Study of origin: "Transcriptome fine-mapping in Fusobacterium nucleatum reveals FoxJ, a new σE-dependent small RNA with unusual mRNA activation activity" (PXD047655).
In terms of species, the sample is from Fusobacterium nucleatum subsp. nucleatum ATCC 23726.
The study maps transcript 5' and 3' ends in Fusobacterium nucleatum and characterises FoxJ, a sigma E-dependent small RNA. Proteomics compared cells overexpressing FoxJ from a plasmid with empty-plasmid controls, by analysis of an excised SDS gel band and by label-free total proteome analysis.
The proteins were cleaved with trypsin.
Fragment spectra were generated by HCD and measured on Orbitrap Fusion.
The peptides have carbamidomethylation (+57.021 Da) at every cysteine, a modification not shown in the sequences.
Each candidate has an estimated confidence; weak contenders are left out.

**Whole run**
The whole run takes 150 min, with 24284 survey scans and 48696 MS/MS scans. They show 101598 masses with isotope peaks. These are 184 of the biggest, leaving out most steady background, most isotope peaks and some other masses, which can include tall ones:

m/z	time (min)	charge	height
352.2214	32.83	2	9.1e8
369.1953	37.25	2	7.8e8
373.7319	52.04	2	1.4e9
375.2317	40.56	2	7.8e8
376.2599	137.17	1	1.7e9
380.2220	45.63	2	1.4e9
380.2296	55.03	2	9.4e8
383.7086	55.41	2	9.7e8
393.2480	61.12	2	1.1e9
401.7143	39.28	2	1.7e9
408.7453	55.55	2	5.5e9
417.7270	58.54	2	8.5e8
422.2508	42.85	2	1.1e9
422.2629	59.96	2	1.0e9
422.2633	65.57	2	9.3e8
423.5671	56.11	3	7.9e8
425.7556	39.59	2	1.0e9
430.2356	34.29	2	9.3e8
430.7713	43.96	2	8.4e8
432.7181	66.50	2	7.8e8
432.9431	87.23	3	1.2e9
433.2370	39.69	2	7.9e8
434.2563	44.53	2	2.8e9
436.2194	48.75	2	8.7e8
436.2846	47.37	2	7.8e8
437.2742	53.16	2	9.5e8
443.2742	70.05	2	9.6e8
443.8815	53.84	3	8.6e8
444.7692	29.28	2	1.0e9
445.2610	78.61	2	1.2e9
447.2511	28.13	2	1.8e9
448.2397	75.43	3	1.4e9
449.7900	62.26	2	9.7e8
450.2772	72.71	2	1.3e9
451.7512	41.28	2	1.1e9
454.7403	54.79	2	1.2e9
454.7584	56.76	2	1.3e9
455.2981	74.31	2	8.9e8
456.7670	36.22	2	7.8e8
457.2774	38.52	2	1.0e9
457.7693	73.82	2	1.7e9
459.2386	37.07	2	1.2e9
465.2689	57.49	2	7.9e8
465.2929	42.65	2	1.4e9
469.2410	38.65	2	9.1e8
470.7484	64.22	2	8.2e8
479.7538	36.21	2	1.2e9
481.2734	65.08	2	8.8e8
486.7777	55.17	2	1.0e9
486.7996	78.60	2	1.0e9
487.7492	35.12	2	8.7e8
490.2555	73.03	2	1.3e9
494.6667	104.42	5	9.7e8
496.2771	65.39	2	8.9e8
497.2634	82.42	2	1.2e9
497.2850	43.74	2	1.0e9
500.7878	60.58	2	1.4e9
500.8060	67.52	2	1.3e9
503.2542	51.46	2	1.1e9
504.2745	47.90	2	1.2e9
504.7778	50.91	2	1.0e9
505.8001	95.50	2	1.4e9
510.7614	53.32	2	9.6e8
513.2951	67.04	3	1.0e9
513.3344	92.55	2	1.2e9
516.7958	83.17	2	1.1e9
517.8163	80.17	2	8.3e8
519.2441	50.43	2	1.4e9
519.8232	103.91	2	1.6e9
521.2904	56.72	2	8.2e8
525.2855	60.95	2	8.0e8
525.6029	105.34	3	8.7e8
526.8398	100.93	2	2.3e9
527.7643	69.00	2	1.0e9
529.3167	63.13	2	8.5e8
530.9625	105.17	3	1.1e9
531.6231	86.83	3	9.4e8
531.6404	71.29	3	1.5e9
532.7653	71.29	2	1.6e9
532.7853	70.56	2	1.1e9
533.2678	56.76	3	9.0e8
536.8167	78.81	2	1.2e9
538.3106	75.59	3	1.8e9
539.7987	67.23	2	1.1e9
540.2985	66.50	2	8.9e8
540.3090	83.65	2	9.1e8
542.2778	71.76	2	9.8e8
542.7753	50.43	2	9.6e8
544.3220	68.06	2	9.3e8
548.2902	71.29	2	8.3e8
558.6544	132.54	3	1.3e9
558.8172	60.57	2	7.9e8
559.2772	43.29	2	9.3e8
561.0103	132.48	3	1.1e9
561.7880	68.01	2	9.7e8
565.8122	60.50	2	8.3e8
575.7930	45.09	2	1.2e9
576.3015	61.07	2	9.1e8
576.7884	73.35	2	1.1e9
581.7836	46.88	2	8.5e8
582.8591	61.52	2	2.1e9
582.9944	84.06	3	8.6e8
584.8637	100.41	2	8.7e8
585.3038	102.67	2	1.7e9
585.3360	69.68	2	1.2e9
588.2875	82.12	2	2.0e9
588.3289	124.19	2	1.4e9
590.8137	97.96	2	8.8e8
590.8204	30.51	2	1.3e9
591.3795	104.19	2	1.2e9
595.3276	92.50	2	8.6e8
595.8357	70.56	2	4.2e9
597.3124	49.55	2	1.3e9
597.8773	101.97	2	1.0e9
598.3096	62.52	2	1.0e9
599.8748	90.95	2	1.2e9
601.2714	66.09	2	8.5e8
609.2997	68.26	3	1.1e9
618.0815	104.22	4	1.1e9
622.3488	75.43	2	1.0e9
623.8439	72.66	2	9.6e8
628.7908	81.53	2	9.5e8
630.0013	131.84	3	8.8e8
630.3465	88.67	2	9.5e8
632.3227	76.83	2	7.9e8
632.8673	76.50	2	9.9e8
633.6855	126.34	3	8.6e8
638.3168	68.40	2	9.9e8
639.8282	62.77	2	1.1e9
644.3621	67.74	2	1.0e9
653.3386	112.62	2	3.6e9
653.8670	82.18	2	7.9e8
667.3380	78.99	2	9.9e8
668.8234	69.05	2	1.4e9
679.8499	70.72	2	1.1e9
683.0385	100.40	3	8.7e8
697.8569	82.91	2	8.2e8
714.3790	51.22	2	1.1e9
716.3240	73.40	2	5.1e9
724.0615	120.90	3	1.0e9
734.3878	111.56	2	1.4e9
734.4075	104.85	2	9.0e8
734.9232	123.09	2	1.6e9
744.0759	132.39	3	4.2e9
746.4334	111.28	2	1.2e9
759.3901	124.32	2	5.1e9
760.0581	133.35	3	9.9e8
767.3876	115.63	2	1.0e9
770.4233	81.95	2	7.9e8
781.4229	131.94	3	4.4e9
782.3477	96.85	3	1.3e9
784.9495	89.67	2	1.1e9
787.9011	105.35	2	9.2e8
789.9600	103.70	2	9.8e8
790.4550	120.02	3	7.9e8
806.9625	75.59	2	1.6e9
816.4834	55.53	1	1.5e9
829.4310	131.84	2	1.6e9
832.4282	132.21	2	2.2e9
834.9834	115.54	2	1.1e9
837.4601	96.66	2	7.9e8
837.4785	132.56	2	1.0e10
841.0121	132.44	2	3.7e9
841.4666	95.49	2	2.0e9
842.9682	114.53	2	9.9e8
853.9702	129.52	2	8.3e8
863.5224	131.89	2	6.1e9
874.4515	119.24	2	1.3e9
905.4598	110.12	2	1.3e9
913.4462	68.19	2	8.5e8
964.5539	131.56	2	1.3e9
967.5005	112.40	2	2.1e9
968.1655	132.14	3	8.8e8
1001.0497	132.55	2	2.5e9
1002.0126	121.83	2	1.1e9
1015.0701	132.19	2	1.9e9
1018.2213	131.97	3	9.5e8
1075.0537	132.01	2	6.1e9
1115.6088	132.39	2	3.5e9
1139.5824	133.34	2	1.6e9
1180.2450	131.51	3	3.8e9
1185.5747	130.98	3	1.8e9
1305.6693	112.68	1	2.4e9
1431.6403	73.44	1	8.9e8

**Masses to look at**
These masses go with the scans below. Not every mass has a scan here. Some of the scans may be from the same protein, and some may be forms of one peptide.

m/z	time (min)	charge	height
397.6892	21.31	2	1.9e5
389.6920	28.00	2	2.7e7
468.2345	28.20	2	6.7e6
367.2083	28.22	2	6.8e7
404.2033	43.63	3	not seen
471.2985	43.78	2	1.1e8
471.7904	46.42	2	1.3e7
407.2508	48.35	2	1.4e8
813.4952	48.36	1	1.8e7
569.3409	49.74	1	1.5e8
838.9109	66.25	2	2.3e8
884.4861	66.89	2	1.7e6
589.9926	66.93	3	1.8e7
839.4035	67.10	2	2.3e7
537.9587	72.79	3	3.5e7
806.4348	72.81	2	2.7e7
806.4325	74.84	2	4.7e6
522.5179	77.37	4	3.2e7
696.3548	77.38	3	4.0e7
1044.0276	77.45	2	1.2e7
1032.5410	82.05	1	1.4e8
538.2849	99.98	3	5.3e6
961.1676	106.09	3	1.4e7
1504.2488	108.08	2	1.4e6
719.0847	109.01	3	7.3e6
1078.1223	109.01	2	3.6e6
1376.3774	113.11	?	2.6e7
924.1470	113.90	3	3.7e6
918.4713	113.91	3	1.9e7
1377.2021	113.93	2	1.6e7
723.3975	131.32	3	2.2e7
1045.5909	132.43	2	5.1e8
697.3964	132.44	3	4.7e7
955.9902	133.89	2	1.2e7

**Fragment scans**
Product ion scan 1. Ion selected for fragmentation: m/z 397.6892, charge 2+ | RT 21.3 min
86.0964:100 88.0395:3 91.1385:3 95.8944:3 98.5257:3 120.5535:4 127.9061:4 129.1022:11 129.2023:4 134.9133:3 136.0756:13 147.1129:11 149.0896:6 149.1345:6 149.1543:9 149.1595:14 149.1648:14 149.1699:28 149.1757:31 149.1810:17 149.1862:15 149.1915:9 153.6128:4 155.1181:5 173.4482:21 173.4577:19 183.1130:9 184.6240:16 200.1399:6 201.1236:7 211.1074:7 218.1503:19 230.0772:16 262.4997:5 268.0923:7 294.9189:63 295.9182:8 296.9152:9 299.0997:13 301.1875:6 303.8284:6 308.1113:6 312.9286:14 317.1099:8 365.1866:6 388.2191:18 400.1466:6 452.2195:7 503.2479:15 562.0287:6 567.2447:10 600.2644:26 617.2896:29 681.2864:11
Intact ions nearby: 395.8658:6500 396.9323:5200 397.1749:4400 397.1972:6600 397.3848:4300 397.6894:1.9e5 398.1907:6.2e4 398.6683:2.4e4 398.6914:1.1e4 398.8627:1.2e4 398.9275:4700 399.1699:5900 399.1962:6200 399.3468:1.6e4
Leading candidate: INDSM(+15.99)AK, 99%
Fragment annotation:
- 86.0964: Imm-L/I
- 88.0395: Imm-D
- 129.1022: y_1-18
- 147.1129: y_1
- 200.1399: a_2
- 201.1236: y_2-17
- 211.1074: b_2-17
- 218.1503: y_2
- 299.0997: int NDS-18
- 301.1875: y_3-64
- 317.1099: int NDS
- 365.1866: y_3
- 388.2191: y_4-64
- 452.2195: y_4
- 503.2479: y_5-64
- 567.2447: y_5
- 617.2896: y_6-64
- 681.2864: y_6

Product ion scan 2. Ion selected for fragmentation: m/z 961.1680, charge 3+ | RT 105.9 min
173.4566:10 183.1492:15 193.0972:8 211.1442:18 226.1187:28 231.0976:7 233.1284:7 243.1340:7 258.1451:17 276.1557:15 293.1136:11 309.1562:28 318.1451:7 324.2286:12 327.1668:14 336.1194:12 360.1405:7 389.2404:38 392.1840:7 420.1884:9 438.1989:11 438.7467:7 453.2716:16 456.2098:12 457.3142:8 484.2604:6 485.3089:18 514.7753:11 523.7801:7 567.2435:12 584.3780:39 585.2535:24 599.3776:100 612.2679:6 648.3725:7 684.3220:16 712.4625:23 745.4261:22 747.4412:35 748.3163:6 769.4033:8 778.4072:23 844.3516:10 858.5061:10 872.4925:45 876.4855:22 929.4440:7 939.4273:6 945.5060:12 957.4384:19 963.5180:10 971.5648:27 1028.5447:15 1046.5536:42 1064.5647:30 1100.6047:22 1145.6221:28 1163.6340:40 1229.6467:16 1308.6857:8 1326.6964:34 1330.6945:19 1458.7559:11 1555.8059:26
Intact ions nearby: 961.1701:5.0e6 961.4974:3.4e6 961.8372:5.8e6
Leading candidate: KGSIVVYESTVYPGATEEVCLPILEK, 99%
Fragment annotation:
- 183.1492: int LP-28
- 211.1442: int LP
- 226.1187: int PGA
- 231.0976: int TE
- 243.1340: int LE
- 258.1451: y_2-18
- 276.1557: y_2
- 293.1136: int YE
- 318.1451: int YPG
- 324.2286: int LPI
- 327.1668: int PGAT
- 360.1405: int TEE
- 389.2404: y_3
- 392.1840: int VYE
- 438.7467: b_8^2
- 453.2716: int PILE
- 456.2098: int PGATE
- 457.3142: a_5
- 484.2604: int CLPI
- 485.3089: b_5
- 523.7801: b_10-18^2
- 584.3780: b_6
- 585.2535: int PGATEE
- 599.3776: y_5
- 712.4625: y_6
- 747.4412: b_7
- 769.4033: y_14-18^2
- 778.4072: y_14^2
- 872.4925: y_7
- 876.4855: b_8
- 945.5060: b_9-18
- 963.5180: b_9
- 971.5648: y_8
- 1046.5536: b_10-18
- 1064.5647: b_10
- 1100.6047: y_9
- 1145.6221: b_11-18
- 1163.6340: b_11
- 1229.6467: y_10
- 1308.6857: b_12-18
- 1326.6964: b_12
- 1330.6945: y_11
- 1458.7559: y_13
- 1555.8059: y_14

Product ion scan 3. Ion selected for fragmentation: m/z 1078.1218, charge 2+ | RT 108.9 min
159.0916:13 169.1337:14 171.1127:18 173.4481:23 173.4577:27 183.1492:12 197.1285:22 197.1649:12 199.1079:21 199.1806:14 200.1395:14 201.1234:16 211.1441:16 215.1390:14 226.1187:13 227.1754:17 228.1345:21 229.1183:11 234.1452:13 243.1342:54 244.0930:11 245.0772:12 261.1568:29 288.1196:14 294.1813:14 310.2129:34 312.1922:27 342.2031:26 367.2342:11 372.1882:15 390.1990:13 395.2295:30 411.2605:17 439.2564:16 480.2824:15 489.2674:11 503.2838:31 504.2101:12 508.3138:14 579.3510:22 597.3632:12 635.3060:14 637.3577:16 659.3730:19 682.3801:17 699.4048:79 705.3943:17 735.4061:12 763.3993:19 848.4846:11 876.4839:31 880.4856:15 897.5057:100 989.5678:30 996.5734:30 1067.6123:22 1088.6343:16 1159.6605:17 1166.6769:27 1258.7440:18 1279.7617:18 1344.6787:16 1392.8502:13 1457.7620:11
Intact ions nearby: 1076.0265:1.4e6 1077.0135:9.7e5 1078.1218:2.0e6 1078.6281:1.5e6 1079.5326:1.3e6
Leading candidate: KISEASFIIVAVPTPVLENK, 99%
Fragment annotation:
- 169.1337: int VP-28
- 171.1127: int VA
- 197.1285: int VP
- 199.1079: int PT
- 199.1806: int II-28
- 201.1234: int IS
- 215.1390: int LE-28
- 227.1754: int II
- 243.1342: int LE
- 244.0930: int EN
- 261.1568: y_2
- 288.1196: int SEA
- 310.2129: int PVL
- 312.1922: b_3-17
- 342.2031: int VLE
- 367.2342: int VAVP
- 372.1882: y_3-18
- 390.1990: y_3
- 395.2295: int VPTP
- 411.2605: int TPVL
- 439.2564: int PVLE
- 503.2838: y_4
- 508.3138: int PTPVL
- 637.3577: int PTPVLE
- 682.3801: y_6-17
- 699.4048: y_6
- 735.4061: a_7
- 763.3993: b_7
- 848.4846: a_8
- 876.4839: b_8
- 880.4856: y_8-17
- 897.5057: y_8
- 989.5678: b_9
- 996.5734: y_9
- 1067.6123: y_10
- 1088.6343: b_10
- 1166.6769: y_11
- 1258.7440: b_12
- 1279.7617: y_12
- 1392.8502: y_13

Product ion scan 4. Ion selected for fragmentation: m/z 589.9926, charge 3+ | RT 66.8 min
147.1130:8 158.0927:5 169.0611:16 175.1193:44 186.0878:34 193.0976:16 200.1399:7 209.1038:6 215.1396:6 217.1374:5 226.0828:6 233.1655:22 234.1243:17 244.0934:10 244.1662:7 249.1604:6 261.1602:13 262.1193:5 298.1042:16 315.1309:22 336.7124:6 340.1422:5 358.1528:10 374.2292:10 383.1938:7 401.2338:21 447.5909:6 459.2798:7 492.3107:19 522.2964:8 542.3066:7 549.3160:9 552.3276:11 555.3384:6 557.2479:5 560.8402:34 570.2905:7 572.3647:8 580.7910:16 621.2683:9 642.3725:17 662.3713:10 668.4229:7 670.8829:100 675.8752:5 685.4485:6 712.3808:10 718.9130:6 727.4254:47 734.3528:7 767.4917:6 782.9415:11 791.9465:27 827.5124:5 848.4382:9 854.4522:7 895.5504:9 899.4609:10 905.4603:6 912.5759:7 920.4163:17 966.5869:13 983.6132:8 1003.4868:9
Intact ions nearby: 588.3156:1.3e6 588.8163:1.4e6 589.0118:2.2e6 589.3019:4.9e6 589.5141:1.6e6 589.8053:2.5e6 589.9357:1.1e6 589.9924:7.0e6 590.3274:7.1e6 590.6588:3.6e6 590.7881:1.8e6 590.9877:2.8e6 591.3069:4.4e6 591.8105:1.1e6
Leading candidate: ANELGYHAQVILAGRR, 99%
Fragment annotation:
- 158.0927: a_2
- 169.0611: b_2-17
- 175.1193: y_1
- 186.0878: b_2
- 209.1038: int HA
- 226.0828: int NE-18
- 244.0934: int NE
- 298.1042: b_3-17
- 315.1309: b_3
- 358.1528: int GYH
- 459.2798: y_4
- 492.3107: y_9^2
- 552.3276: y_10-17^2
- 555.3384: y_5-17
- 560.8402: y_10^2
- 572.3647: y_5
- 642.3725: y_11^2
- 662.3713: y_12-17^2
- 668.4229: y_6-17
- 670.8829: y_12^2
- 685.4485: y_6
- 718.9130: y_13-17^2
- 727.4254: y_13^2
- 767.4917: y_7-17
- 782.9415: y_14-18^2
- 791.9465: y_14^2
- 895.5504: y_8-17
- 912.5759: y_8
- 966.5869: y_9-17
- 983.6132: y_9

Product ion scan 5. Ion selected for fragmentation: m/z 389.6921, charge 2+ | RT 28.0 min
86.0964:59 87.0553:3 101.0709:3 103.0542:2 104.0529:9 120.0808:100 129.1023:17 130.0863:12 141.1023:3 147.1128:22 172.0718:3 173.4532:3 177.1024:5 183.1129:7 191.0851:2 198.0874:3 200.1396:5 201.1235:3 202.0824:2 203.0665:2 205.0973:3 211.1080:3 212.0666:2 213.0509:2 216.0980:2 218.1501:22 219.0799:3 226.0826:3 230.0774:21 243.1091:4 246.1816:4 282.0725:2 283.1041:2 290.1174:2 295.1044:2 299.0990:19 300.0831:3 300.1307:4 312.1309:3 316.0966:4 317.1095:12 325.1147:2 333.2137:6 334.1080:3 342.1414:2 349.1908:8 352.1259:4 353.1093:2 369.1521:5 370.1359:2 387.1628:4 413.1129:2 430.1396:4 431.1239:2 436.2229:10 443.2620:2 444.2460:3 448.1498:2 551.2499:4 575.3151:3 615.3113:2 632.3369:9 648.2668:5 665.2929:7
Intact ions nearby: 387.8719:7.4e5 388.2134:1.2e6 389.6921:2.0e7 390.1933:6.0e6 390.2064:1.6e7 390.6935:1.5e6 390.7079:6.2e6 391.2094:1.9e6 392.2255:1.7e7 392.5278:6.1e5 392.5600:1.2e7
Compared with scan 1, this peptide measures about 15.99 Da lighter. The peaks in common include scan 1's y_1 and y_2. Moved by the same mass: that scan's y_3 to 349.1908, y_4 to 436.2229, y_5 to 551.2499, y_6 to 665.2929.
Leading candidate: INDSMAK, 99%
Fragment annotation:
- 86.0964: Imm-L/I
- 87.0553: Imm-N
- 104.0529: Imm-M
- 129.1023: y_1-18
- 130.0863: y_1-17
- 147.1128: y_1
- 200.1396: a_2
- 201.1235: y_2-17
- 211.1080: b_2-17
- 218.1501: y_2
- 290.1174: int SMA
- 299.0990: int NDS-18
- 316.0966: int DSM-18
- 317.1095: int NDS
- 334.1080: int DSM
- 349.1908: y_3
- 436.2229: y_4
- 448.1498: int NDSM
- 551.2499: y_5
- 648.2668: y_6-17
- 665.2929: y_6

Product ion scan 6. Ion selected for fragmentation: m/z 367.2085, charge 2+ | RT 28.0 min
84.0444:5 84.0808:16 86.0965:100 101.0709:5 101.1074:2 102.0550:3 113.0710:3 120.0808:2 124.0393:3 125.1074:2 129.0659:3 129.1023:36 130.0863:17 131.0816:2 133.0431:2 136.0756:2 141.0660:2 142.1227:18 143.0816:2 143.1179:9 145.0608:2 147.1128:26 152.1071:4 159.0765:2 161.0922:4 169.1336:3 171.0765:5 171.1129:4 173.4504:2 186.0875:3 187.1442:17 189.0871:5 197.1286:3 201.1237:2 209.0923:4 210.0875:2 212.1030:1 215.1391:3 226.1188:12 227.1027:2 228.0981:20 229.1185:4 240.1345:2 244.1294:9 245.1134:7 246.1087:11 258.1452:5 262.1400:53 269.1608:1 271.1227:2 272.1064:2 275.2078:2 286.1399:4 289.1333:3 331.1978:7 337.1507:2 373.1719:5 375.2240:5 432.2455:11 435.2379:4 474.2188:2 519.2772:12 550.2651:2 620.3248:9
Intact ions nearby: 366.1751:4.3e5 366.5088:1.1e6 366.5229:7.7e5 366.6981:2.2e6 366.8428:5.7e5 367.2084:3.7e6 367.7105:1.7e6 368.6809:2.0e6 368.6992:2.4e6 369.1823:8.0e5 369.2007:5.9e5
Leading candidate: ITSGIDK, 99%
Fragment annotation:
- 84.0808: Imm-K-17
- 86.0965: Imm-L/I
- 101.1074: Imm-K
- 129.1023: y_1-18
- 130.0863: y_1-17
- 143.1179: int GI-28
- 145.0608: int SG
- 147.1128: y_1
- 161.0922: int TS-28
- 171.0765: int TS-18
- 171.1129: int GI
- 187.1442: a_2
- 189.0871: int TS
- 197.1286: b_2-18
- 201.1237: int ID-28
- 215.1391: b_2
- 228.0981: int TSG-18
- 229.1185: int ID
- 240.1345: int SGI-18
- 244.1294: y_2-18
- 245.1134: y_2-17
- 246.1087: int TSG
- 258.1452: int SGI
- 262.1400: y_2
- 286.1399: int GID
- 373.1719: int SGID
- 375.2240: y_3
- 432.2455: y_4
- 519.2772: y_5
- 620.3248: y_6

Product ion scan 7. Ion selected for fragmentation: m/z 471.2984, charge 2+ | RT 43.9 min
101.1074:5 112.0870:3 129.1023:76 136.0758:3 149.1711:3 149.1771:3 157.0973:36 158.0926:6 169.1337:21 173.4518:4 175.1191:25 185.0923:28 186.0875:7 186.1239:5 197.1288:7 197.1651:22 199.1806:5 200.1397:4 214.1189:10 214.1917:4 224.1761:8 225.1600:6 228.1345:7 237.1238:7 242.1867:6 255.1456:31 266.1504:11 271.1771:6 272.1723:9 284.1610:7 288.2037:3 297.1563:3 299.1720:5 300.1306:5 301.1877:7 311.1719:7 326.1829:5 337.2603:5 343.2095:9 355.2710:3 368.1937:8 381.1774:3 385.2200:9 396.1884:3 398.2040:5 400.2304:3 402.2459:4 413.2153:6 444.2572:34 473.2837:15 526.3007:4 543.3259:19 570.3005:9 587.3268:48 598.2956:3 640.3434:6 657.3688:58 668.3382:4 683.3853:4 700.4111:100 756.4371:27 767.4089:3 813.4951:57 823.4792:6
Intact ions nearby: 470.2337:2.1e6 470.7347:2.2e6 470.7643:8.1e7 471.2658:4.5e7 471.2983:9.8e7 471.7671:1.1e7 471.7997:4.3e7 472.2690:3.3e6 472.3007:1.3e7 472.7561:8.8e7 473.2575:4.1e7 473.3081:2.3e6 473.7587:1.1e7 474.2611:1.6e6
Leading candidate: KLINANIR, 99%
Fragment annotation:
- 101.1074: a_1
- 112.0870: Imm-R-17
- 158.0926: y_1-17
- 175.1191: y_1
- 214.1917: a_2
- 224.1761: b_2-18
- 225.1600: b_2-17
- 242.1867: b_2
- 271.1771: y_2-17
- 288.2037: y_2
- 299.1720: int INA
- 300.1306: int NAN
- 337.2603: b_3-18
- 355.2710: b_3
- 385.2200: y_3-17
- 402.2459: y_3
- 413.2153: int INAN
- 473.2837: y_4
- 570.3005: y_5-17
- 587.3268: y_5
- 683.3853: y_6-17
- 700.4111: y_6
- 813.4951: y_7
Probably co-isolated: SPVNVTAPR [z=2] - b_2 185.0923, y_2 272.1723, b_3 284.1610, y_3 343.2095, b_4 398.2040, y_4 444.2572, y_5 543.3259, y_6 657.3688, y_7 756.4371

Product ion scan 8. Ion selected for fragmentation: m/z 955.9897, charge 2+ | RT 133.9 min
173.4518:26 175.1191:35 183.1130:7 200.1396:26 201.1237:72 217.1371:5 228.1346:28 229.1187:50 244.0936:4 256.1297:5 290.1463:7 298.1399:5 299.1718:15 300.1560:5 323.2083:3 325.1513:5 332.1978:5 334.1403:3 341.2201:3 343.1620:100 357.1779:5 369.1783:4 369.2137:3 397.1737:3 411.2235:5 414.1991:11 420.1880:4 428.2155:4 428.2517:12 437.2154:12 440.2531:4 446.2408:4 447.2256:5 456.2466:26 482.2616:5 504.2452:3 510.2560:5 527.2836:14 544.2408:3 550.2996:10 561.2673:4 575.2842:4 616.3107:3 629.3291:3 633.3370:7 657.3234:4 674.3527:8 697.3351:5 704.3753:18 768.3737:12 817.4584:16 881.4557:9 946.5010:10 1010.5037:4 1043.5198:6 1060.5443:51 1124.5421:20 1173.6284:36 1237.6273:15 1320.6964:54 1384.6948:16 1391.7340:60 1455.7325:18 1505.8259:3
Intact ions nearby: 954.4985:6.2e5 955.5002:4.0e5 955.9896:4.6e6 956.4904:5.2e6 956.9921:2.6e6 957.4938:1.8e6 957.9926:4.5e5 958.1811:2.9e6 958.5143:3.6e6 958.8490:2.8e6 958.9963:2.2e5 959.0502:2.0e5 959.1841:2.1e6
Leading candidate: DINIAFINELAM(+15.99)IFDR, 99%
Fragment annotation:
- 175.1191: y_1
- 200.1396: int IN-28
- 201.1237: a_2
- 228.1346: int IN
- 229.1187: b_2
- 244.0936: int NE
- 290.1463: y_2
- 299.1718: int NIA
- 325.1513: b_3-18
- 332.1978: int IAF
- 341.2201: int INI
- 343.1620: b_3
- 357.1779: int INE
- 420.1880: y_3-17
- 428.2155: int NELA
- 428.2517: a_4
- 437.2154: y_3
- 446.2408: int NIAF
- 456.2466: b_4
- 504.2452: int FINE
- 510.2560: b_5-17
- 527.2836: b_5
- 550.2996: y_4
- 633.3370: y_5-64
- 657.3234: b_6-17
- 674.3527: b_6
- 697.3351: y_5
- 704.3753: y_6-64
- 768.3737: y_6
- 817.4584: y_7-64
- 881.4557: y_7
- 946.5010: y_8-64
- 1010.5037: y_8
- 1060.5443: y_9-64
- 1124.5421: y_9
- 1173.6284: y_10-64
- 1237.6273: y_10
- 1320.6964: y_11-64
- 1384.6948: y_11
- 1391.7340: y_12-64
- 1455.7325: y_12

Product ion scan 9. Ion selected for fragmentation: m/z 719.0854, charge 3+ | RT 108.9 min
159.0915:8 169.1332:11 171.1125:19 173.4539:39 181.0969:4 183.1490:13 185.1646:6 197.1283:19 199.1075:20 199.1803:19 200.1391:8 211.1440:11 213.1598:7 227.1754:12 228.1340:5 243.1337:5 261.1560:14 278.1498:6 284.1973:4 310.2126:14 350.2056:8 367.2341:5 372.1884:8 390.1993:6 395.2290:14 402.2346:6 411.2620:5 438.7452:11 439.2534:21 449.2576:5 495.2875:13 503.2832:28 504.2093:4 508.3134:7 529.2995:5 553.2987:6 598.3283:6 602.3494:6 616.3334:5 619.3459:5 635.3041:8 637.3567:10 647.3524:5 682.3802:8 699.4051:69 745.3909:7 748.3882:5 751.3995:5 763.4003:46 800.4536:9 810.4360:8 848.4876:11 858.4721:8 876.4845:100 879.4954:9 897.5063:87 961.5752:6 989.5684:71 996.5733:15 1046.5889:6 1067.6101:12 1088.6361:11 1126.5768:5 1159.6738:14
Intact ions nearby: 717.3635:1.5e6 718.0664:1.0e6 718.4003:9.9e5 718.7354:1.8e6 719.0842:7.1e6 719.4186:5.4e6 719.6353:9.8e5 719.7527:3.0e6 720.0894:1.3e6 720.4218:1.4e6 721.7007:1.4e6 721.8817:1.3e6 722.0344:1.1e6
Same neutral mass as scan 3, at another charge and at about the same time. Recurring here: scan 3's b_10, y_2, y_3, y_4, y_6, y_8, y_9 and y_10.
Leading candidate: KISEASFIIVAVPTPVLENK, 99%
Fragment annotation:
- 169.1332: int VP-28
- 171.1125: int VA
- 181.0969: int PT-18
- 185.1646: int IV-28
- 197.1283: int VP
- 199.1075: int PT
- 199.1803: int II-28
- 213.1598: int IV
- 227.1754: int II
- 243.1337: int LE
- 261.1560: y_2
- 284.1973: int IVA
- 310.2126: int PVL
- 350.2056: y_6^2
- 367.2341: int VAVP
- 372.1884: y_3-18
- 390.1993: y_3
- 395.2290: int VPTP
- 411.2620: int TPVL
- 438.7452: b_8^2
- 439.2534: int PVLE
- 449.2576: y_8^2
- 495.2875: b_9^2
- 503.2832: y_4
- 508.3134: int PTPVL
- 529.2995: b_5
- 553.2987: int PVLEN
- 602.3494: y_5
- 616.3334: b_6
- 637.3567: int PTPVLE
- 682.3802: y_6-17
- 699.4051: y_6
- 745.3909: b_7-18
- 763.4003: b_7
- 800.4536: y_7
- 848.4876: a_8
- 858.4721: b_8-18
- 876.4845: b_8
- 879.4954: y_8-18
- 897.5063: y_8
- 961.5752: a_9
- 989.5684: b_9
- 996.5733: y_9
- 1067.6101: y_10
- 1088.6361: b_10
- 1159.6738: b_11

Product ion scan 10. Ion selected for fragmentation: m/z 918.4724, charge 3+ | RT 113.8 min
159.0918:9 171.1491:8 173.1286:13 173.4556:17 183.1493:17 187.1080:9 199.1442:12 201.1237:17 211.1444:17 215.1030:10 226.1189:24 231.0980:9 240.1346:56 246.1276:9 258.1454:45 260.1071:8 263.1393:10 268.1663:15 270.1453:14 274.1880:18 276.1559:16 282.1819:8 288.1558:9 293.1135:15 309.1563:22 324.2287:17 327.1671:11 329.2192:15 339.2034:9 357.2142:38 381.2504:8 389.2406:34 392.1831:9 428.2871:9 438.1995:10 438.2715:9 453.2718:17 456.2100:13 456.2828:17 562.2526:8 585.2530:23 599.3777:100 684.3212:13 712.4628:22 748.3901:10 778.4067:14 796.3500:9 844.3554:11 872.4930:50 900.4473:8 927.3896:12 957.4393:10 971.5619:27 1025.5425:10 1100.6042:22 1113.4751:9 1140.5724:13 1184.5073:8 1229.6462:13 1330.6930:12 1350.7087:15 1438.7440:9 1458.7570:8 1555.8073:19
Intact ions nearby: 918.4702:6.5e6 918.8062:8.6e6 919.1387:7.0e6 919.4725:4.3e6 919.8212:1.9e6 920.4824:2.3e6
Against scan 2, the neutral mass is about 128.09 Da lighter. Shared peaks include that scan's y_7, y_8, y_9, y_10, y_11, y_13, y_14 and y_14^2. Shifted by that mass: scan 2's b_5 to 357.2142 (b_4 here), b_6 to 456.2828 (b_5 here), b_8 to 748.3901 (b_7 here).
Leading candidate: GSIVVYESTVYPGATEEVCLPILEK, 99%
Fragment annotation:
- 171.1491: int VV-28
- 173.1286: int SI-28
- 183.1493: int LP-28
- 199.1442: int VV
- 201.1237: int SI
- 211.1444: int LP
- 226.1189: int PGA
- 231.0980: int TE
- 240.1346: b_3-18
- 258.1454: b_3
- 260.1071: int VC
- 263.1393: int VY
- 270.1453: int STV-18
- 276.1559: y_2
- 288.1558: int STV
- 293.1135: int YE
- 324.2287: int LPI
- 327.1671: int PGAT
- 329.2192: a_4
- 339.2034: b_4-18
- 357.2142: b_4
- 389.2406: y_3
- 392.1831: int VYE
- 428.2871: a_5
- 438.2715: b_5-18
- 453.2718: int PILE
- 456.2100: int PGATE
- 456.2828: b_5
- 585.2530: int PGATEE
- 599.3777: y_5
- 712.4628: y_6
- 748.3901: b_7
- 778.4067: y_14^2
- 872.4930: y_7
- 971.5619: y_8
- 1100.6042: y_9
- 1229.6462: y_10
- 1330.6930: y_11
- 1458.7570: y_13
- 1555.8073: y_14

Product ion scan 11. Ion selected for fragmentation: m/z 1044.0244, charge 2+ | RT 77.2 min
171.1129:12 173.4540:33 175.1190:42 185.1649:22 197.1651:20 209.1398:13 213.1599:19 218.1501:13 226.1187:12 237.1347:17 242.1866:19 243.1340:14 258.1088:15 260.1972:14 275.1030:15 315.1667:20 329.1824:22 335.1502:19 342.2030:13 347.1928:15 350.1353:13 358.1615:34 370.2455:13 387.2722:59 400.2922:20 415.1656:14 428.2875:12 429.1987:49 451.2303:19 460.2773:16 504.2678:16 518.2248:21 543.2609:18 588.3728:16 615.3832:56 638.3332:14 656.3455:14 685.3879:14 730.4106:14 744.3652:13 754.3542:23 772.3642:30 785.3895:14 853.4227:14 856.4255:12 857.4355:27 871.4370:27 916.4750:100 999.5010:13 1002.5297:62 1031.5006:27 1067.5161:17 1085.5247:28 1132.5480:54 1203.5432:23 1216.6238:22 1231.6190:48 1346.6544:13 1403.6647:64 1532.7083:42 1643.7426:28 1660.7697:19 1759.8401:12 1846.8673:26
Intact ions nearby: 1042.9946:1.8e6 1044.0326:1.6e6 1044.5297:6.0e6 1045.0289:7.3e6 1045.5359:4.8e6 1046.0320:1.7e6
Leading candidate: EYGVSVHVVDPMADKIEAK, 90%
Fragment annotation:
- 218.1501: y_2
- 275.1030: b_2-18
- 315.1667: int ADK
- 329.1824: y_3-18
- 347.1928: y_3
- 350.1353: b_3
- 415.1656: int DPMA
- 451.2303: int HVVD
- 460.2773: y_4
- 518.2248: b_5-18
- 543.2609: int PMADK
- 588.3728: y_5
- 656.3455: int PMADKI
- 685.3879: y_6-18
- 744.3652: a_7
- 754.3542: b_7-18
- 772.3642: b_7
- 853.4227: b_8-18
- 871.4370: b_8
- 1002.5297: y_9
- 1067.5161: b_10-18
- 1085.5247: b_10
- 1216.6238: y_11
Probably co-isolated: KISVQEGDVTDGEDLDLVR [z=2] - y_1 175.1190, b_2 242.1866, y_3 387.2722, b_4 428.2875, y_5 615.3832, y_6 730.4106, b_8 857.4355, y_8 916.4750, y_9 1031.5006, y_10 1132.5480, y_11 1231.6190, y_13 1403.6647, y_14 1532.7083, y_15 1660.7697, y_16 1759.8401, y_17 1846.8673

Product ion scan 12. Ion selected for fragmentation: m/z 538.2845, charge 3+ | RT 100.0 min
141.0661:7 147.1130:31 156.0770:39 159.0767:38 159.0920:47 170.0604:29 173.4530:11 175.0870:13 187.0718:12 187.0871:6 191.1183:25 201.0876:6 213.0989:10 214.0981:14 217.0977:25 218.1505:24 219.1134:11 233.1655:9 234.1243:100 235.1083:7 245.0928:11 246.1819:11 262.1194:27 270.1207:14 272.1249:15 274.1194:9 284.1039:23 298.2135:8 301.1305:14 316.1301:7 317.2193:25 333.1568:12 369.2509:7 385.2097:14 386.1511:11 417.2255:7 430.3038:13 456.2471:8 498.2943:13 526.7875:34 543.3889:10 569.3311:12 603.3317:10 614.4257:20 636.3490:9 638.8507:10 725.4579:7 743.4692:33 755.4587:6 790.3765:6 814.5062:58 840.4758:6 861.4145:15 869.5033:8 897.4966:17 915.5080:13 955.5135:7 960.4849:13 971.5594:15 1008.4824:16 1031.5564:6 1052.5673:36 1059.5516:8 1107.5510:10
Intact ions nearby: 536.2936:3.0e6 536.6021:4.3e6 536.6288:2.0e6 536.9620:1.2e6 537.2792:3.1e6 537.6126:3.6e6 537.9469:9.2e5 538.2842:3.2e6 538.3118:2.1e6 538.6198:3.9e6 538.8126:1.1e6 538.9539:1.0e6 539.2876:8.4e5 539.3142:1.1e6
Leading candidate: WNFLPYRPGLVGGH, 99%
Fragment annotation:
- 156.0770: y_1
- 159.0920: Imm-W
- 213.0989: y_2
- 270.1207: y_3
- 284.1039: b_2-17
- 301.1305: b_2
- 417.2255: int PYR
- 526.7875: y_10^2
- 636.3490: y_7
- 955.5135: y_9
- 960.4849: b_7-17
- 1052.5673: y_10

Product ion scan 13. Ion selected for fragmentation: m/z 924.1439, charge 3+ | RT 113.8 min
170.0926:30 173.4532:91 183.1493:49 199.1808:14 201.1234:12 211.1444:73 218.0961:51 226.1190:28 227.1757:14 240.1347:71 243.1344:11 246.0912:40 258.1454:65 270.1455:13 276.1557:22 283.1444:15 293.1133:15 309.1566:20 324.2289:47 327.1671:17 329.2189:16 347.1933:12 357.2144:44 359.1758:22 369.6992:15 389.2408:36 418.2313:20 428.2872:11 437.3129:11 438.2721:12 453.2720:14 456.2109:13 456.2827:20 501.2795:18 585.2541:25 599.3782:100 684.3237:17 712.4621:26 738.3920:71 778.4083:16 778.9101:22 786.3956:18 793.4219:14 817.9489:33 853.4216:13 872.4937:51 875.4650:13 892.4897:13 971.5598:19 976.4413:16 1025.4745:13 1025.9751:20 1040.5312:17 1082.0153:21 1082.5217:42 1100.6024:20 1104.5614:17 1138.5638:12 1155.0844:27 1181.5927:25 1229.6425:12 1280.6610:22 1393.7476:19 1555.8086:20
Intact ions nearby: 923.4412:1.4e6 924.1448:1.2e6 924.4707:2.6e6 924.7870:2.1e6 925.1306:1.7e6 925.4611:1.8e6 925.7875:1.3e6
Leading candidate: GSIVIYESTVYPGATEEVCLPILEK with an M+3 precursor, 90%
Fragment annotation:
- 226.1190: int PGA
- 240.1347: b_3-18
- 258.1454: b_3
- 276.1557: y_2
- 324.2289: int LPI
- 327.1671: int PGAT
- 329.2189: a_4
- 357.2144: b_4
- 389.2408: y_3
- 437.3129: int LPIL
- 453.2720: int PILE
- 456.2109: int PGATE
- 585.2541: int PGATEE
- 599.3782: y_5
- 712.4621: y_6
- 778.4083: y_14^2
- 778.9101: y_14^2 M+1
- 872.4937: y_7
- 971.5598: y_8
- 1100.6024: y_9
- 1229.6425: y_10
- 1555.8086: y_14

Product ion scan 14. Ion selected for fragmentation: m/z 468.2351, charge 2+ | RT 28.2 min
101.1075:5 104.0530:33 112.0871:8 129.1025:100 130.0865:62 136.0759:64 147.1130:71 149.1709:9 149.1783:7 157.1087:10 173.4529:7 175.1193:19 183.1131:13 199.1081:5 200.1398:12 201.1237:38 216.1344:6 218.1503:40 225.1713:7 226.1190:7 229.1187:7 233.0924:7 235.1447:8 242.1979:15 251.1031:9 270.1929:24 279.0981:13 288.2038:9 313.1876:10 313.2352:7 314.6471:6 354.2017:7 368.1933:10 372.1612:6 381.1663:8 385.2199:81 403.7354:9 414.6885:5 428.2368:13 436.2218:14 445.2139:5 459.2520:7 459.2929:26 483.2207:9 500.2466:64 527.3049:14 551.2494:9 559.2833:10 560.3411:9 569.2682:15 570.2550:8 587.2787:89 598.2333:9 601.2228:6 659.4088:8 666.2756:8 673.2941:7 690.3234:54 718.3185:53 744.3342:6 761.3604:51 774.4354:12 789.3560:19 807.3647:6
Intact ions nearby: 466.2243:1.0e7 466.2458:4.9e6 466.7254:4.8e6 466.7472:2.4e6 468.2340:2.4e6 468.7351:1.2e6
Against scan 5, this peptide measures about 157.09 Da heavier. Recurring here: that scan's y_1, y_2, y_4 and y_5.
Leading candidate: RIN(+0.98)DSMAK, 99%
Fragment annotation:
- 101.1075: Imm-K
- 104.0530: Imm-M
- 112.0871: Imm-R-17
- 129.1025: y_1-18
- 130.0865: y_1-17
- 147.1130: y_1
- 200.1398: y_2-18
- 201.1237: y_2-17
- 218.1503: y_2
- 229.1187: int IN(+0.98)
- 242.1979: a_2
- 270.1929: b_2
- 368.1933: b_3-17
- 385.2199: b_3
- 436.2218: y_4
- 483.2207: b_4-17
- 500.2466: b_4
- 551.2494: y_5
- 559.2833: a_5
- 569.2682: b_5-18
- 570.2550: b_5-17
- 587.2787: b_5
- 666.2756: y_6
- 690.3234: a_6
- 718.3185: b_6
- 761.3604: a_7
- 789.3560: b_7

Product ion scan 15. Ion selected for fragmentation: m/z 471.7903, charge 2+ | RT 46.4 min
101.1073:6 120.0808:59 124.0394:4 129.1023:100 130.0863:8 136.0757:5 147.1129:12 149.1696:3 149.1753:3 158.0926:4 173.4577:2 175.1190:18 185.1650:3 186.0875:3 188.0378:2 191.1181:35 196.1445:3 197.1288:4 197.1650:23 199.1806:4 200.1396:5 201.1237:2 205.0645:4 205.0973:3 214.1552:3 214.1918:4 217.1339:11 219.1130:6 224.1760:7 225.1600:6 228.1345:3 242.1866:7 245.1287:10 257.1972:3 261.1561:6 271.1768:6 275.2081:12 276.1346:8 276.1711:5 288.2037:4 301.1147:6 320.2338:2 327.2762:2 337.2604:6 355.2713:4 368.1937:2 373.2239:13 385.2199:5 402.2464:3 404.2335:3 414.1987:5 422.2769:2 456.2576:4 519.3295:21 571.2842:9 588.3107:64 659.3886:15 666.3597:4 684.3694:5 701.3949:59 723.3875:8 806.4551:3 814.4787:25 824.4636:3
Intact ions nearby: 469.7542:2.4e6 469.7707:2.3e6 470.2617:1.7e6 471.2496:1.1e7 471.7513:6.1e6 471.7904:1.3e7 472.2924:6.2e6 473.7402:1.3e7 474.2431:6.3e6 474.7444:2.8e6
Compared with scan 7, this peptide measures about 0.98 Da heavier. Shared peaks include that scan's b_2, b_3, y_1, y_2 and y_3. Moved by the same mass: scan 7's y_5 to 588.3107, y_6 to 701.3949, y_7 to 814.4787.
Leading candidate: KLIN(+0.98)ANIR, 90%
Fragment annotation:
- 101.1073: a_1
- 158.0926: y_1-17
- 175.1190: y_1
- 214.1918: a_2
- 224.1760: b_2-18
- 225.1600: b_2-17
- 242.1866: b_2
- 271.1768: y_2-17
- 288.2037: y_2
- 301.1147: int N(+0.98)AN
- 327.2762: a_3
- 337.2604: b_3-18
- 355.2713: b_3
- 385.2199: y_3-17
- 402.2464: y_3
- 414.1987: int IN(+0.98)AN
- 456.2576: y_4-17
- 571.2842: y_5-17
- 588.3107: y_5
- 684.3694: y_6-17
- 701.3949: y_6
- 814.4787: y_7

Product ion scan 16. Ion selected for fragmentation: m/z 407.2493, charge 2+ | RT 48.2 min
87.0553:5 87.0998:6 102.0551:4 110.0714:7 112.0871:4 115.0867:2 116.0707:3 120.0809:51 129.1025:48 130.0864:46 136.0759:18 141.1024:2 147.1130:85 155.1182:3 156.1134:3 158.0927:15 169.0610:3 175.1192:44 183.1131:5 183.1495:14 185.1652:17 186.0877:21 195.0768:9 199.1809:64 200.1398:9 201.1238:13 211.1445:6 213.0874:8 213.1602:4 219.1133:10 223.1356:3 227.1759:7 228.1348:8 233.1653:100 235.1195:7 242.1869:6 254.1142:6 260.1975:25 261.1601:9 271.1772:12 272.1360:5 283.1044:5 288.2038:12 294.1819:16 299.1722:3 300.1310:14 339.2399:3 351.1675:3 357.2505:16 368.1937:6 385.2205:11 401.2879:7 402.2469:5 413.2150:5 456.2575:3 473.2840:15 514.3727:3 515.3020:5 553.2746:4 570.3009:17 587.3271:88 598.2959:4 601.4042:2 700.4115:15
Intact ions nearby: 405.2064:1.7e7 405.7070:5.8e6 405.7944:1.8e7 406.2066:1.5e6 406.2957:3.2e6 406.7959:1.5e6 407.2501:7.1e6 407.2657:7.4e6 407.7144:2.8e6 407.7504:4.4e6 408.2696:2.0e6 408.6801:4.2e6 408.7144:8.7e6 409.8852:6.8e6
Against scan 7, the neutral mass is about 128.10 Da lighter. The peaks in common include scan 7's y_1, y_2, y_3, y_4, y_5 and y_6. Moved by the same mass: that scan's b_3 to 227.1759 (b_2 here).
Leading candidate: LINANIR, 99%
Fragment annotation:
- 87.0553: Imm-N
- 112.0871: Imm-R-17
- 158.0927: y_1-17
- 175.1192: y_1
- 199.1809: a_2
- 227.1759: b_2
- 271.1772: y_2-17
- 288.2038: y_2
- 299.1722: int INA
- 300.1310: int NAN
- 385.2205: y_3-17
- 402.2469: y_3
- 413.2150: int INAN
- 456.2575: y_4-17
- 473.2840: y_4
- 570.3009: y_5-17
- 587.3271: y_5
- 700.4115: y_6

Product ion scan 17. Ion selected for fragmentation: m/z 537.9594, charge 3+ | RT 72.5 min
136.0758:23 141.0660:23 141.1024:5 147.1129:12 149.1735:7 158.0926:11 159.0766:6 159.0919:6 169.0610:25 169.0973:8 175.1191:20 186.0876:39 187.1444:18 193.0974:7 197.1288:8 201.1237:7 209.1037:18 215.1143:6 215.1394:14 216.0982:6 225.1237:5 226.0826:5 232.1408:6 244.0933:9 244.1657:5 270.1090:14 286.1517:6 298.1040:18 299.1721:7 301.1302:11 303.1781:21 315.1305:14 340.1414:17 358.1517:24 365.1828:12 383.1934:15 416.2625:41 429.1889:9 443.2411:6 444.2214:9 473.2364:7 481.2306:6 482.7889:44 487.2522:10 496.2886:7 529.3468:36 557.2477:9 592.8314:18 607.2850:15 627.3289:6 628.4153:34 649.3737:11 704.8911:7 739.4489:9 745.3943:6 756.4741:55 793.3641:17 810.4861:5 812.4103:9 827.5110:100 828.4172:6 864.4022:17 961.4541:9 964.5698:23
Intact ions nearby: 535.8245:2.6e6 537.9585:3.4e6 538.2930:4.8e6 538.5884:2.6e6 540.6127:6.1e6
Against scan 4, this peptide measures about 156.10 Da lighter. Shared peaks include scan 4's b_2, b_3 and y_1. Shifted by that mass: that scan's y_4 to 303.1781 (y_3 here), y_5 to 416.2625 (y_4 here), y_6 to 529.3468 (y_5 here), y_8 to 756.4741 (y_7 here), y_9 to 827.5110 (y_8 here).
Leading candidate: ANELGYHAQVILAGR, 99%
Fragment annotation:
- 136.0758: Imm-Y
- 158.0926: a_2
- 169.0610: b_2-17
- 175.1191: y_1
- 186.0876: b_2
- 209.1037: int HA
- 215.1143: y_2-17
- 216.0982: int NE-28
- 226.0826: int NE-18
- 232.1408: y_2
- 244.0933: int NE
- 286.1517: y_3-17
- 298.1040: b_3-17
- 299.1721: int AQV
- 301.1302: int YH
- 303.1781: y_3
- 315.1305: b_3
- 358.1517: int GYH
- 416.2625: y_4
- 429.1889: int GYHA
- 482.7889: y_9^2
- 529.3468: y_5
- 592.8314: y_11^2
- 628.4153: y_6
- 649.3737: y_12^2
- 704.8911: y_13-18^2
- 739.4489: y_7-17
- 756.4741: y_7
- 810.4861: y_8-17
- 827.5110: y_8
- 964.5698: y_9

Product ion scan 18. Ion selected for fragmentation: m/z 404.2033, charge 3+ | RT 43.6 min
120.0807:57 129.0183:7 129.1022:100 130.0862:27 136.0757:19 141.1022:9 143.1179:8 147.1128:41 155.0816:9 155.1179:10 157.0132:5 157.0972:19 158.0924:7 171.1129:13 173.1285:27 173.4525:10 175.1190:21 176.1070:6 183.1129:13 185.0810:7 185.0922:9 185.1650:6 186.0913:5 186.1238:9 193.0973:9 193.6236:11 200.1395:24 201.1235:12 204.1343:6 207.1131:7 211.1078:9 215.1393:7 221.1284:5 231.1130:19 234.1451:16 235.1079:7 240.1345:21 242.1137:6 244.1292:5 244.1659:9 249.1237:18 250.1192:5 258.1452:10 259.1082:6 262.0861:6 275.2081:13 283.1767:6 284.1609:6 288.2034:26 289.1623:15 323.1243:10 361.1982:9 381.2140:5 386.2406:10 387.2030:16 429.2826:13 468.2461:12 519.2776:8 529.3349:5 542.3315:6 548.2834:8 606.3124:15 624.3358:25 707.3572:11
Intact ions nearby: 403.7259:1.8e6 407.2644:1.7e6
Leading candidate: NLEFTSDEKK, 99%
Fragment annotation:
- 120.0807: Imm-F
- 129.1022: y_1-18
- 130.0862: y_1-17
- 147.1128: y_1
- 193.6236: y_3-18^2
- 200.1395: a_2
- 211.1078: b_2-17
- 275.2081: y_2
- 386.2406: y_3-18
- 519.2776: y_4
- 606.3124: y_5
- 707.3572: y_6
Probably co-isolated: SPGVSFSK [z=2] - b_2 185.0922, y_2 234.1451, b_3 242.1137, y_3 381.2140, y_4 468.2461, y_6 624.3358

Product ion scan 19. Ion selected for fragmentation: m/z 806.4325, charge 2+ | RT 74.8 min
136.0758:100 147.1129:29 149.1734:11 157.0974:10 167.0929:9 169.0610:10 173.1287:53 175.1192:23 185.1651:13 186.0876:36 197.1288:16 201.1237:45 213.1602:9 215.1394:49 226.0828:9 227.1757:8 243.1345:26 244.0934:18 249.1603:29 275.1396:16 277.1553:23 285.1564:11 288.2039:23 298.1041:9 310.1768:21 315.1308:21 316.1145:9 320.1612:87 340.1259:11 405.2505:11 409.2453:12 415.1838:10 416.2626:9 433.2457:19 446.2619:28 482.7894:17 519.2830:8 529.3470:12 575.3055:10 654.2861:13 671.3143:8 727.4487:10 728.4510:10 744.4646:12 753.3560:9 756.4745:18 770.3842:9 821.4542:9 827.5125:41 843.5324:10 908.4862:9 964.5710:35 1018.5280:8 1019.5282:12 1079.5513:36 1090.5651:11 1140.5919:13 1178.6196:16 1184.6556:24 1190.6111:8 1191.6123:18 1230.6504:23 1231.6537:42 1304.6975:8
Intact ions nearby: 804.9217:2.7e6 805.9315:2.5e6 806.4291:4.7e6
Same neutral mass as scan 17, at another charge, but 2 min later. Shared peaks include that scan's b_3, y_1, y_4, y_5, y_7, y_8, y_9 and y_9^2.
Leading candidate: ANELGYHAQVILAGR, 99%
Fragment annotation:
- 136.0758: Imm-Y
- 169.0610: b_2-17
- 175.1192: y_1
- 186.0876: b_2
- 298.1041: b_3-17
- 315.1308: b_3
- 416.2626: y_4
- 482.7894: y_9^2
- 529.3470: y_5
- 756.4745: y_7
- 827.5125: y_8
- 964.5710: y_9
- 1184.6556: y_11
Probably co-isolated: GVYLVGNSAQNVVYK [z=2] - y_1 147.1129, b_2 157.0974, y_2 310.1768, b_3 320.1612, y_3 409.2453, b_4 433.2457, y_7 821.4542, y_8 908.4862, y_10 1079.5513, y_11 1178.6196

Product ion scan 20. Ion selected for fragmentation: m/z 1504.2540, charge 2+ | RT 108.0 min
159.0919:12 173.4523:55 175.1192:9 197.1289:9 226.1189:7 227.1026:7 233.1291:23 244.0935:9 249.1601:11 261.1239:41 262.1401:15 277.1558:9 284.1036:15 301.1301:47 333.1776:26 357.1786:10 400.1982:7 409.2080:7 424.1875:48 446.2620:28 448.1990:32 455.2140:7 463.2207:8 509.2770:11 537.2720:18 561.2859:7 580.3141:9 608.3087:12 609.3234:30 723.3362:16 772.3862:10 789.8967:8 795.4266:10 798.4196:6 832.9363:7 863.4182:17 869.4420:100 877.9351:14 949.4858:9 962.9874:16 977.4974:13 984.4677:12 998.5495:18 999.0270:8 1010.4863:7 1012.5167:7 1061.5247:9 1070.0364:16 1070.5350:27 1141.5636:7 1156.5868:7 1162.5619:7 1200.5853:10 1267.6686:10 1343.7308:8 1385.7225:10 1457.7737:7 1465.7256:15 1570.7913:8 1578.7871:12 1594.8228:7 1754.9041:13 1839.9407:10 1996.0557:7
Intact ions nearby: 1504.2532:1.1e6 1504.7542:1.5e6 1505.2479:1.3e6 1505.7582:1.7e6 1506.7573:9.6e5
Leading candidate: WNFLPYRPGLVGGHCIGVDPYYLADK, 99%
Fragment annotation:
- 159.0919: Imm-W
- 233.1291: int PY-28
- 249.1601: int YL-28
- 261.1239: int PY
- 262.1401: y_2
- 277.1558: int YL
- 284.1036: b_2-17
- 301.1301: b_2
- 333.1776: y_3
- 424.1875: int PYY
- 446.2620: y_4
- 448.1990: b_3
- 463.2207: int YLAD
- 537.2720: int PYYL
- 561.2859: b_4
- 608.3087: int PYYLA
- 609.3234: y_5
- 723.3362: int PYYLAD
- 772.3862: y_6
- 869.4420: y_7
- 877.9351: b_15^2
- 962.9874: b_17^2
- 977.4974: b_7
- 984.4677: y_8
- 1012.5167: b_18^2
- 1061.5247: b_19-17^2
- 1070.0364: b_19^2
- 1070.5350: b_19^2 M+1
- 1343.7308: b_11
- 1457.7737: b_13
- 1594.8228: b_14

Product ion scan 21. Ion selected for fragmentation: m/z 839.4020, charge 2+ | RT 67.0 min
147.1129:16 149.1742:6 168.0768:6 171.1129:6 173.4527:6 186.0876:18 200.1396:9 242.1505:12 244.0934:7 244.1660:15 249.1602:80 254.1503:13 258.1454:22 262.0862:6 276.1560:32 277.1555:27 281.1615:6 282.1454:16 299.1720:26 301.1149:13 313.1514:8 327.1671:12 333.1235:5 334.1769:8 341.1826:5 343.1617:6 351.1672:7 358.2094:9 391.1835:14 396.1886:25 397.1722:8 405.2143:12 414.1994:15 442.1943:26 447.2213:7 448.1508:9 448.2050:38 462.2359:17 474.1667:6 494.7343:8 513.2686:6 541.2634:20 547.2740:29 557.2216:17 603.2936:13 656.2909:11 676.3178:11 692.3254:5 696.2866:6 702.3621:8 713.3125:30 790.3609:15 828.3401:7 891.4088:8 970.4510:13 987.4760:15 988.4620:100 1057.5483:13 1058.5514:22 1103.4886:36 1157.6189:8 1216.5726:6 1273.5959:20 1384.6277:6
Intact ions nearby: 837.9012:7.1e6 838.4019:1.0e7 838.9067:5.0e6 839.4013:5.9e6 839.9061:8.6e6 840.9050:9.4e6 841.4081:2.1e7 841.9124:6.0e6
Leading candidate: YLQGIDPTNEVGN(+0.98)EK, 99%
Fragment annotation:
- 147.1129: y_1
- 171.1129: int GI
- 186.0876: int QG
- 242.1505: int LQ
- 244.0934: int NE
- 249.1602: a_2
- 258.1454: y_2-18
- 276.1560: y_2
- 277.1555: b_2
- 299.1720: int LQG
- 313.1514: int PTN
- 343.1617: int NEV
- 391.1835: y_3
- 405.2143: b_3
- 414.1994: int QGID
- 442.1943: int PTNE
- 448.2050: y_4
- 462.2359: b_4
- 494.7343: y_9^2
- 541.2634: int PTNEV
- 547.2740: y_5
- 676.3178: y_6
- 692.3254: y_13-18^2
- 790.3609: y_7
- 891.4088: y_8
- 970.4510: y_9-18
- 988.4620: y_9
- 1103.4886: y_10
- 1216.5726: y_11
- 1273.5959: y_12

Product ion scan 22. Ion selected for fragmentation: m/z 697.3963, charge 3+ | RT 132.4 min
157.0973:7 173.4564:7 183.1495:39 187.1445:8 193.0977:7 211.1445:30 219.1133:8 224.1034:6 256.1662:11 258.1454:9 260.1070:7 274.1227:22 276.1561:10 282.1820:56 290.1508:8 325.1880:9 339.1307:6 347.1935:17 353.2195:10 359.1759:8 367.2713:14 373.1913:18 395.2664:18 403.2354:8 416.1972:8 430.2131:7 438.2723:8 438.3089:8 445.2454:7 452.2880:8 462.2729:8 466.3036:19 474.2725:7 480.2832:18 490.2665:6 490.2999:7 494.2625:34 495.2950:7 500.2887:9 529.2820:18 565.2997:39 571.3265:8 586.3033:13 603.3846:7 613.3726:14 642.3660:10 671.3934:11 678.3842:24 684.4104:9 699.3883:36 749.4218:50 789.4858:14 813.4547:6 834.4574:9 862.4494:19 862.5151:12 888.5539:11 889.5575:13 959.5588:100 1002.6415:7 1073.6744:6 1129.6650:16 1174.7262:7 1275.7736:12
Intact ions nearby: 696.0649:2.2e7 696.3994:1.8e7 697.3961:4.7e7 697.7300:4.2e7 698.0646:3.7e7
Leading candidate: ICVVGLGYVGLPLAIAFAEK, 99%
Fragment annotation:
- 157.0973: int VG
- 183.1495: int LP-28
- 211.1445: int LP
- 219.1133: int AF
- 256.1662: int VVG
- 258.1454: y_2-18
- 260.1070: int CV
- 274.1227: b_2
- 276.1561: y_2
- 282.1820: int PLA
- 290.1508: int AFA
- 347.1935: y_3
- 359.1759: int CVV
- 373.1913: b_3
- 395.2664: int LPLA
- 403.2354: int AIAF
- 416.1972: int CVVG
- 466.3036: int PLAIA
- 480.2832: y_9^2
- 494.2625: y_4
- 529.2820: b_5
- 565.2997: y_5
- 613.3726: int PLAIAF
- 642.3660: b_6
- 671.3934: a_7
- 678.3842: y_6
- 699.3883: b_7
- 749.4218: y_7
- 834.4574: a_8
- 862.4494: b_8
- 959.5588: y_9
- 1129.6650: y_11
Probably co-isolated: DGPSAGITITTAIVSVLTNKK [z=3] - y_4 490.2999, y_5 603.3846, y_7 789.4858, y_8 888.5539

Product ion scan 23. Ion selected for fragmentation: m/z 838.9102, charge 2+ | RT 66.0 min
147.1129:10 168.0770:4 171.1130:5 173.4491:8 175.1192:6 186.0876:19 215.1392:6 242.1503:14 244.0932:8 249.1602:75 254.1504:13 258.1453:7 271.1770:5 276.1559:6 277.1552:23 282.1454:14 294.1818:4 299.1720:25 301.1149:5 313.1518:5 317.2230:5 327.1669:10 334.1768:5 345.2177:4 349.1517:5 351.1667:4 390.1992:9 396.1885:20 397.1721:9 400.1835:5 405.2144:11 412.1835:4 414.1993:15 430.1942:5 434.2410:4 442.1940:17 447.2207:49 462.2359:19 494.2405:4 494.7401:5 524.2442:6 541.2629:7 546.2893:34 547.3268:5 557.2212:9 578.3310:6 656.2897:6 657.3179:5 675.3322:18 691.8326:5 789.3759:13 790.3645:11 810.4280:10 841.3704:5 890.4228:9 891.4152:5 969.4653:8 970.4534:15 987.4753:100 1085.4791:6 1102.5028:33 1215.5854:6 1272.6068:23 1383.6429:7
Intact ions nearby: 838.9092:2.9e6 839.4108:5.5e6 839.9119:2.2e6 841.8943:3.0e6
Against scan 21, this peptide measures about 0.98 Da lighter. Shared peaks include scan 21's b_2, b_3, b_4, y_1 and y_2. Shifted by that mass: that scan's y_3 to 390.1992, y_4 to 447.2207, y_5 to 546.2893, y_6 to 675.3322, y_7 to 789.3759.
Leading candidate: YLQGIDPTNEVGNEK, 99%
Fragment annotation:
- 147.1129: y_1
- 171.1130: int GI
- 186.0876: int QG
- 242.1503: int LQ
- 244.0932: int NE
- 249.1602: a_2
- 258.1453: y_2-18
- 276.1559: y_2
- 277.1552: b_2
- 299.1720: int LQG
- 301.1149: int GNE
- 313.1518: int PTN
- 390.1992: y_3
- 400.1835: int NEVG
- 405.2144: b_3
- 414.1993: int QGID
- 430.1942: y_4-17
- 434.2410: a_4
- 442.1940: int PTNE
- 447.2207: y_4
- 462.2359: b_4
- 494.2405: y_9^2
- 494.7401: y_9^2 M+1
- 541.2629: int PTNEV
- 546.2893: y_5
- 657.3179: y_6-18
- 675.3322: y_6
- 691.8326: y_13-18^2
- 789.3759: y_7
- 890.4228: y_8
- 969.4653: y_9-18
- 970.4534: y_9-17
- 987.4753: y_9
- 1085.4791: y_10-17
- 1102.5028: y_10
- 1215.5854: y_11
- 1272.6068: y_12

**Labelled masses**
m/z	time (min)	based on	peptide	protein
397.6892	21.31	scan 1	INDSM(+15.99)AK	wbtE
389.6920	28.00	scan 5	INDSMAK	wbtE
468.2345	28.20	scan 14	RIN(+0.98)DSMAK	wbtE
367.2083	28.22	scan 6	ITSGIDK	wbtE
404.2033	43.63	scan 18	NLEFTSDEKK	wbtE
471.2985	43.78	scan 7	KLINANIR	wbtE
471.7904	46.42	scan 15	KLIN(+0.98)ANIR	wbtE
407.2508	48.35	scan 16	LINANIR	wbtE
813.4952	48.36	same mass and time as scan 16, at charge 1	LINANIR	wbtE
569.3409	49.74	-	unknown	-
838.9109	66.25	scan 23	YLQGIDPTNEVGNEK	wbtE
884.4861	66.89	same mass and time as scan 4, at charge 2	ANELGYHAQVILAGRR	wbtE
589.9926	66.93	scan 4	ANELGYHAQVILAGRR	wbtE
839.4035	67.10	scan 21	YLQGIDPTNEVGN(+0.98)EK	wbtE
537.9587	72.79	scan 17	ANELGYHAQVILAGR	wbtE
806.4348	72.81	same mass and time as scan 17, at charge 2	ANELGYHAQVILAGR	wbtE
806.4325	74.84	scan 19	ANELGYHAQVILAGR	wbtE
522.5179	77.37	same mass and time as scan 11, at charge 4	EYGVSVHVVDPMADKIEAK	wbtE
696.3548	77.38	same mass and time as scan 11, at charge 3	EYGVSVHVVDPMADKIEAK	wbtE
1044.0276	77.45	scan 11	EYGVSVHVVDPMADKIEAK	wbtE
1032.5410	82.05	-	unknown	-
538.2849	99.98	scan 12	WNFLPYRPGLVGGH	wbtE
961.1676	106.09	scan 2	KGSIVVYESTVYPGATEEVCLPILEK	wbtE
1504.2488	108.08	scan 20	WNFLPYRPGLVGGHCIGVDPYYLADK	wbtE
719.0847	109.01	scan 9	KISEASFIIVAVPTPVLENK	wbtE
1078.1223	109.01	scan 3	KISEASFIIVAVPTPVLENK	wbtE
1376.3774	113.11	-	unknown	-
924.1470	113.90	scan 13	GSIVIYESTVYPGATEEVCLPILEK with an M+3 precursor	a variant or close relative of wbtE
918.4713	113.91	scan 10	GSIVVYESTVYPGATEEVCLPILEK	wbtE
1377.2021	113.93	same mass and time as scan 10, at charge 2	GSIVVYESTVYPGATEEVCLPILEK	wbtE
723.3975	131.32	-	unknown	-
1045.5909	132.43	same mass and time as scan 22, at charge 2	ICVVGLGYVGLPLAIAFAEK	wbtE
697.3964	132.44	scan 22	ICVVGLGYVGLPLAIAFAEK	wbtE
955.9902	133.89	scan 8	DINIAFINELAM(+15.99)IFDR	wbtE

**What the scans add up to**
- Scans 1, 2, 3, 4, 5, 6, 7, 8, 9, 10, 11, 12, 13, 14, 15, 16, 17, 18, 19, 20, 21, 22 and 23: 18 peptides of Nucleotide sugar dehydrogenase (wbtE, D5RFH2) or of its close relatives.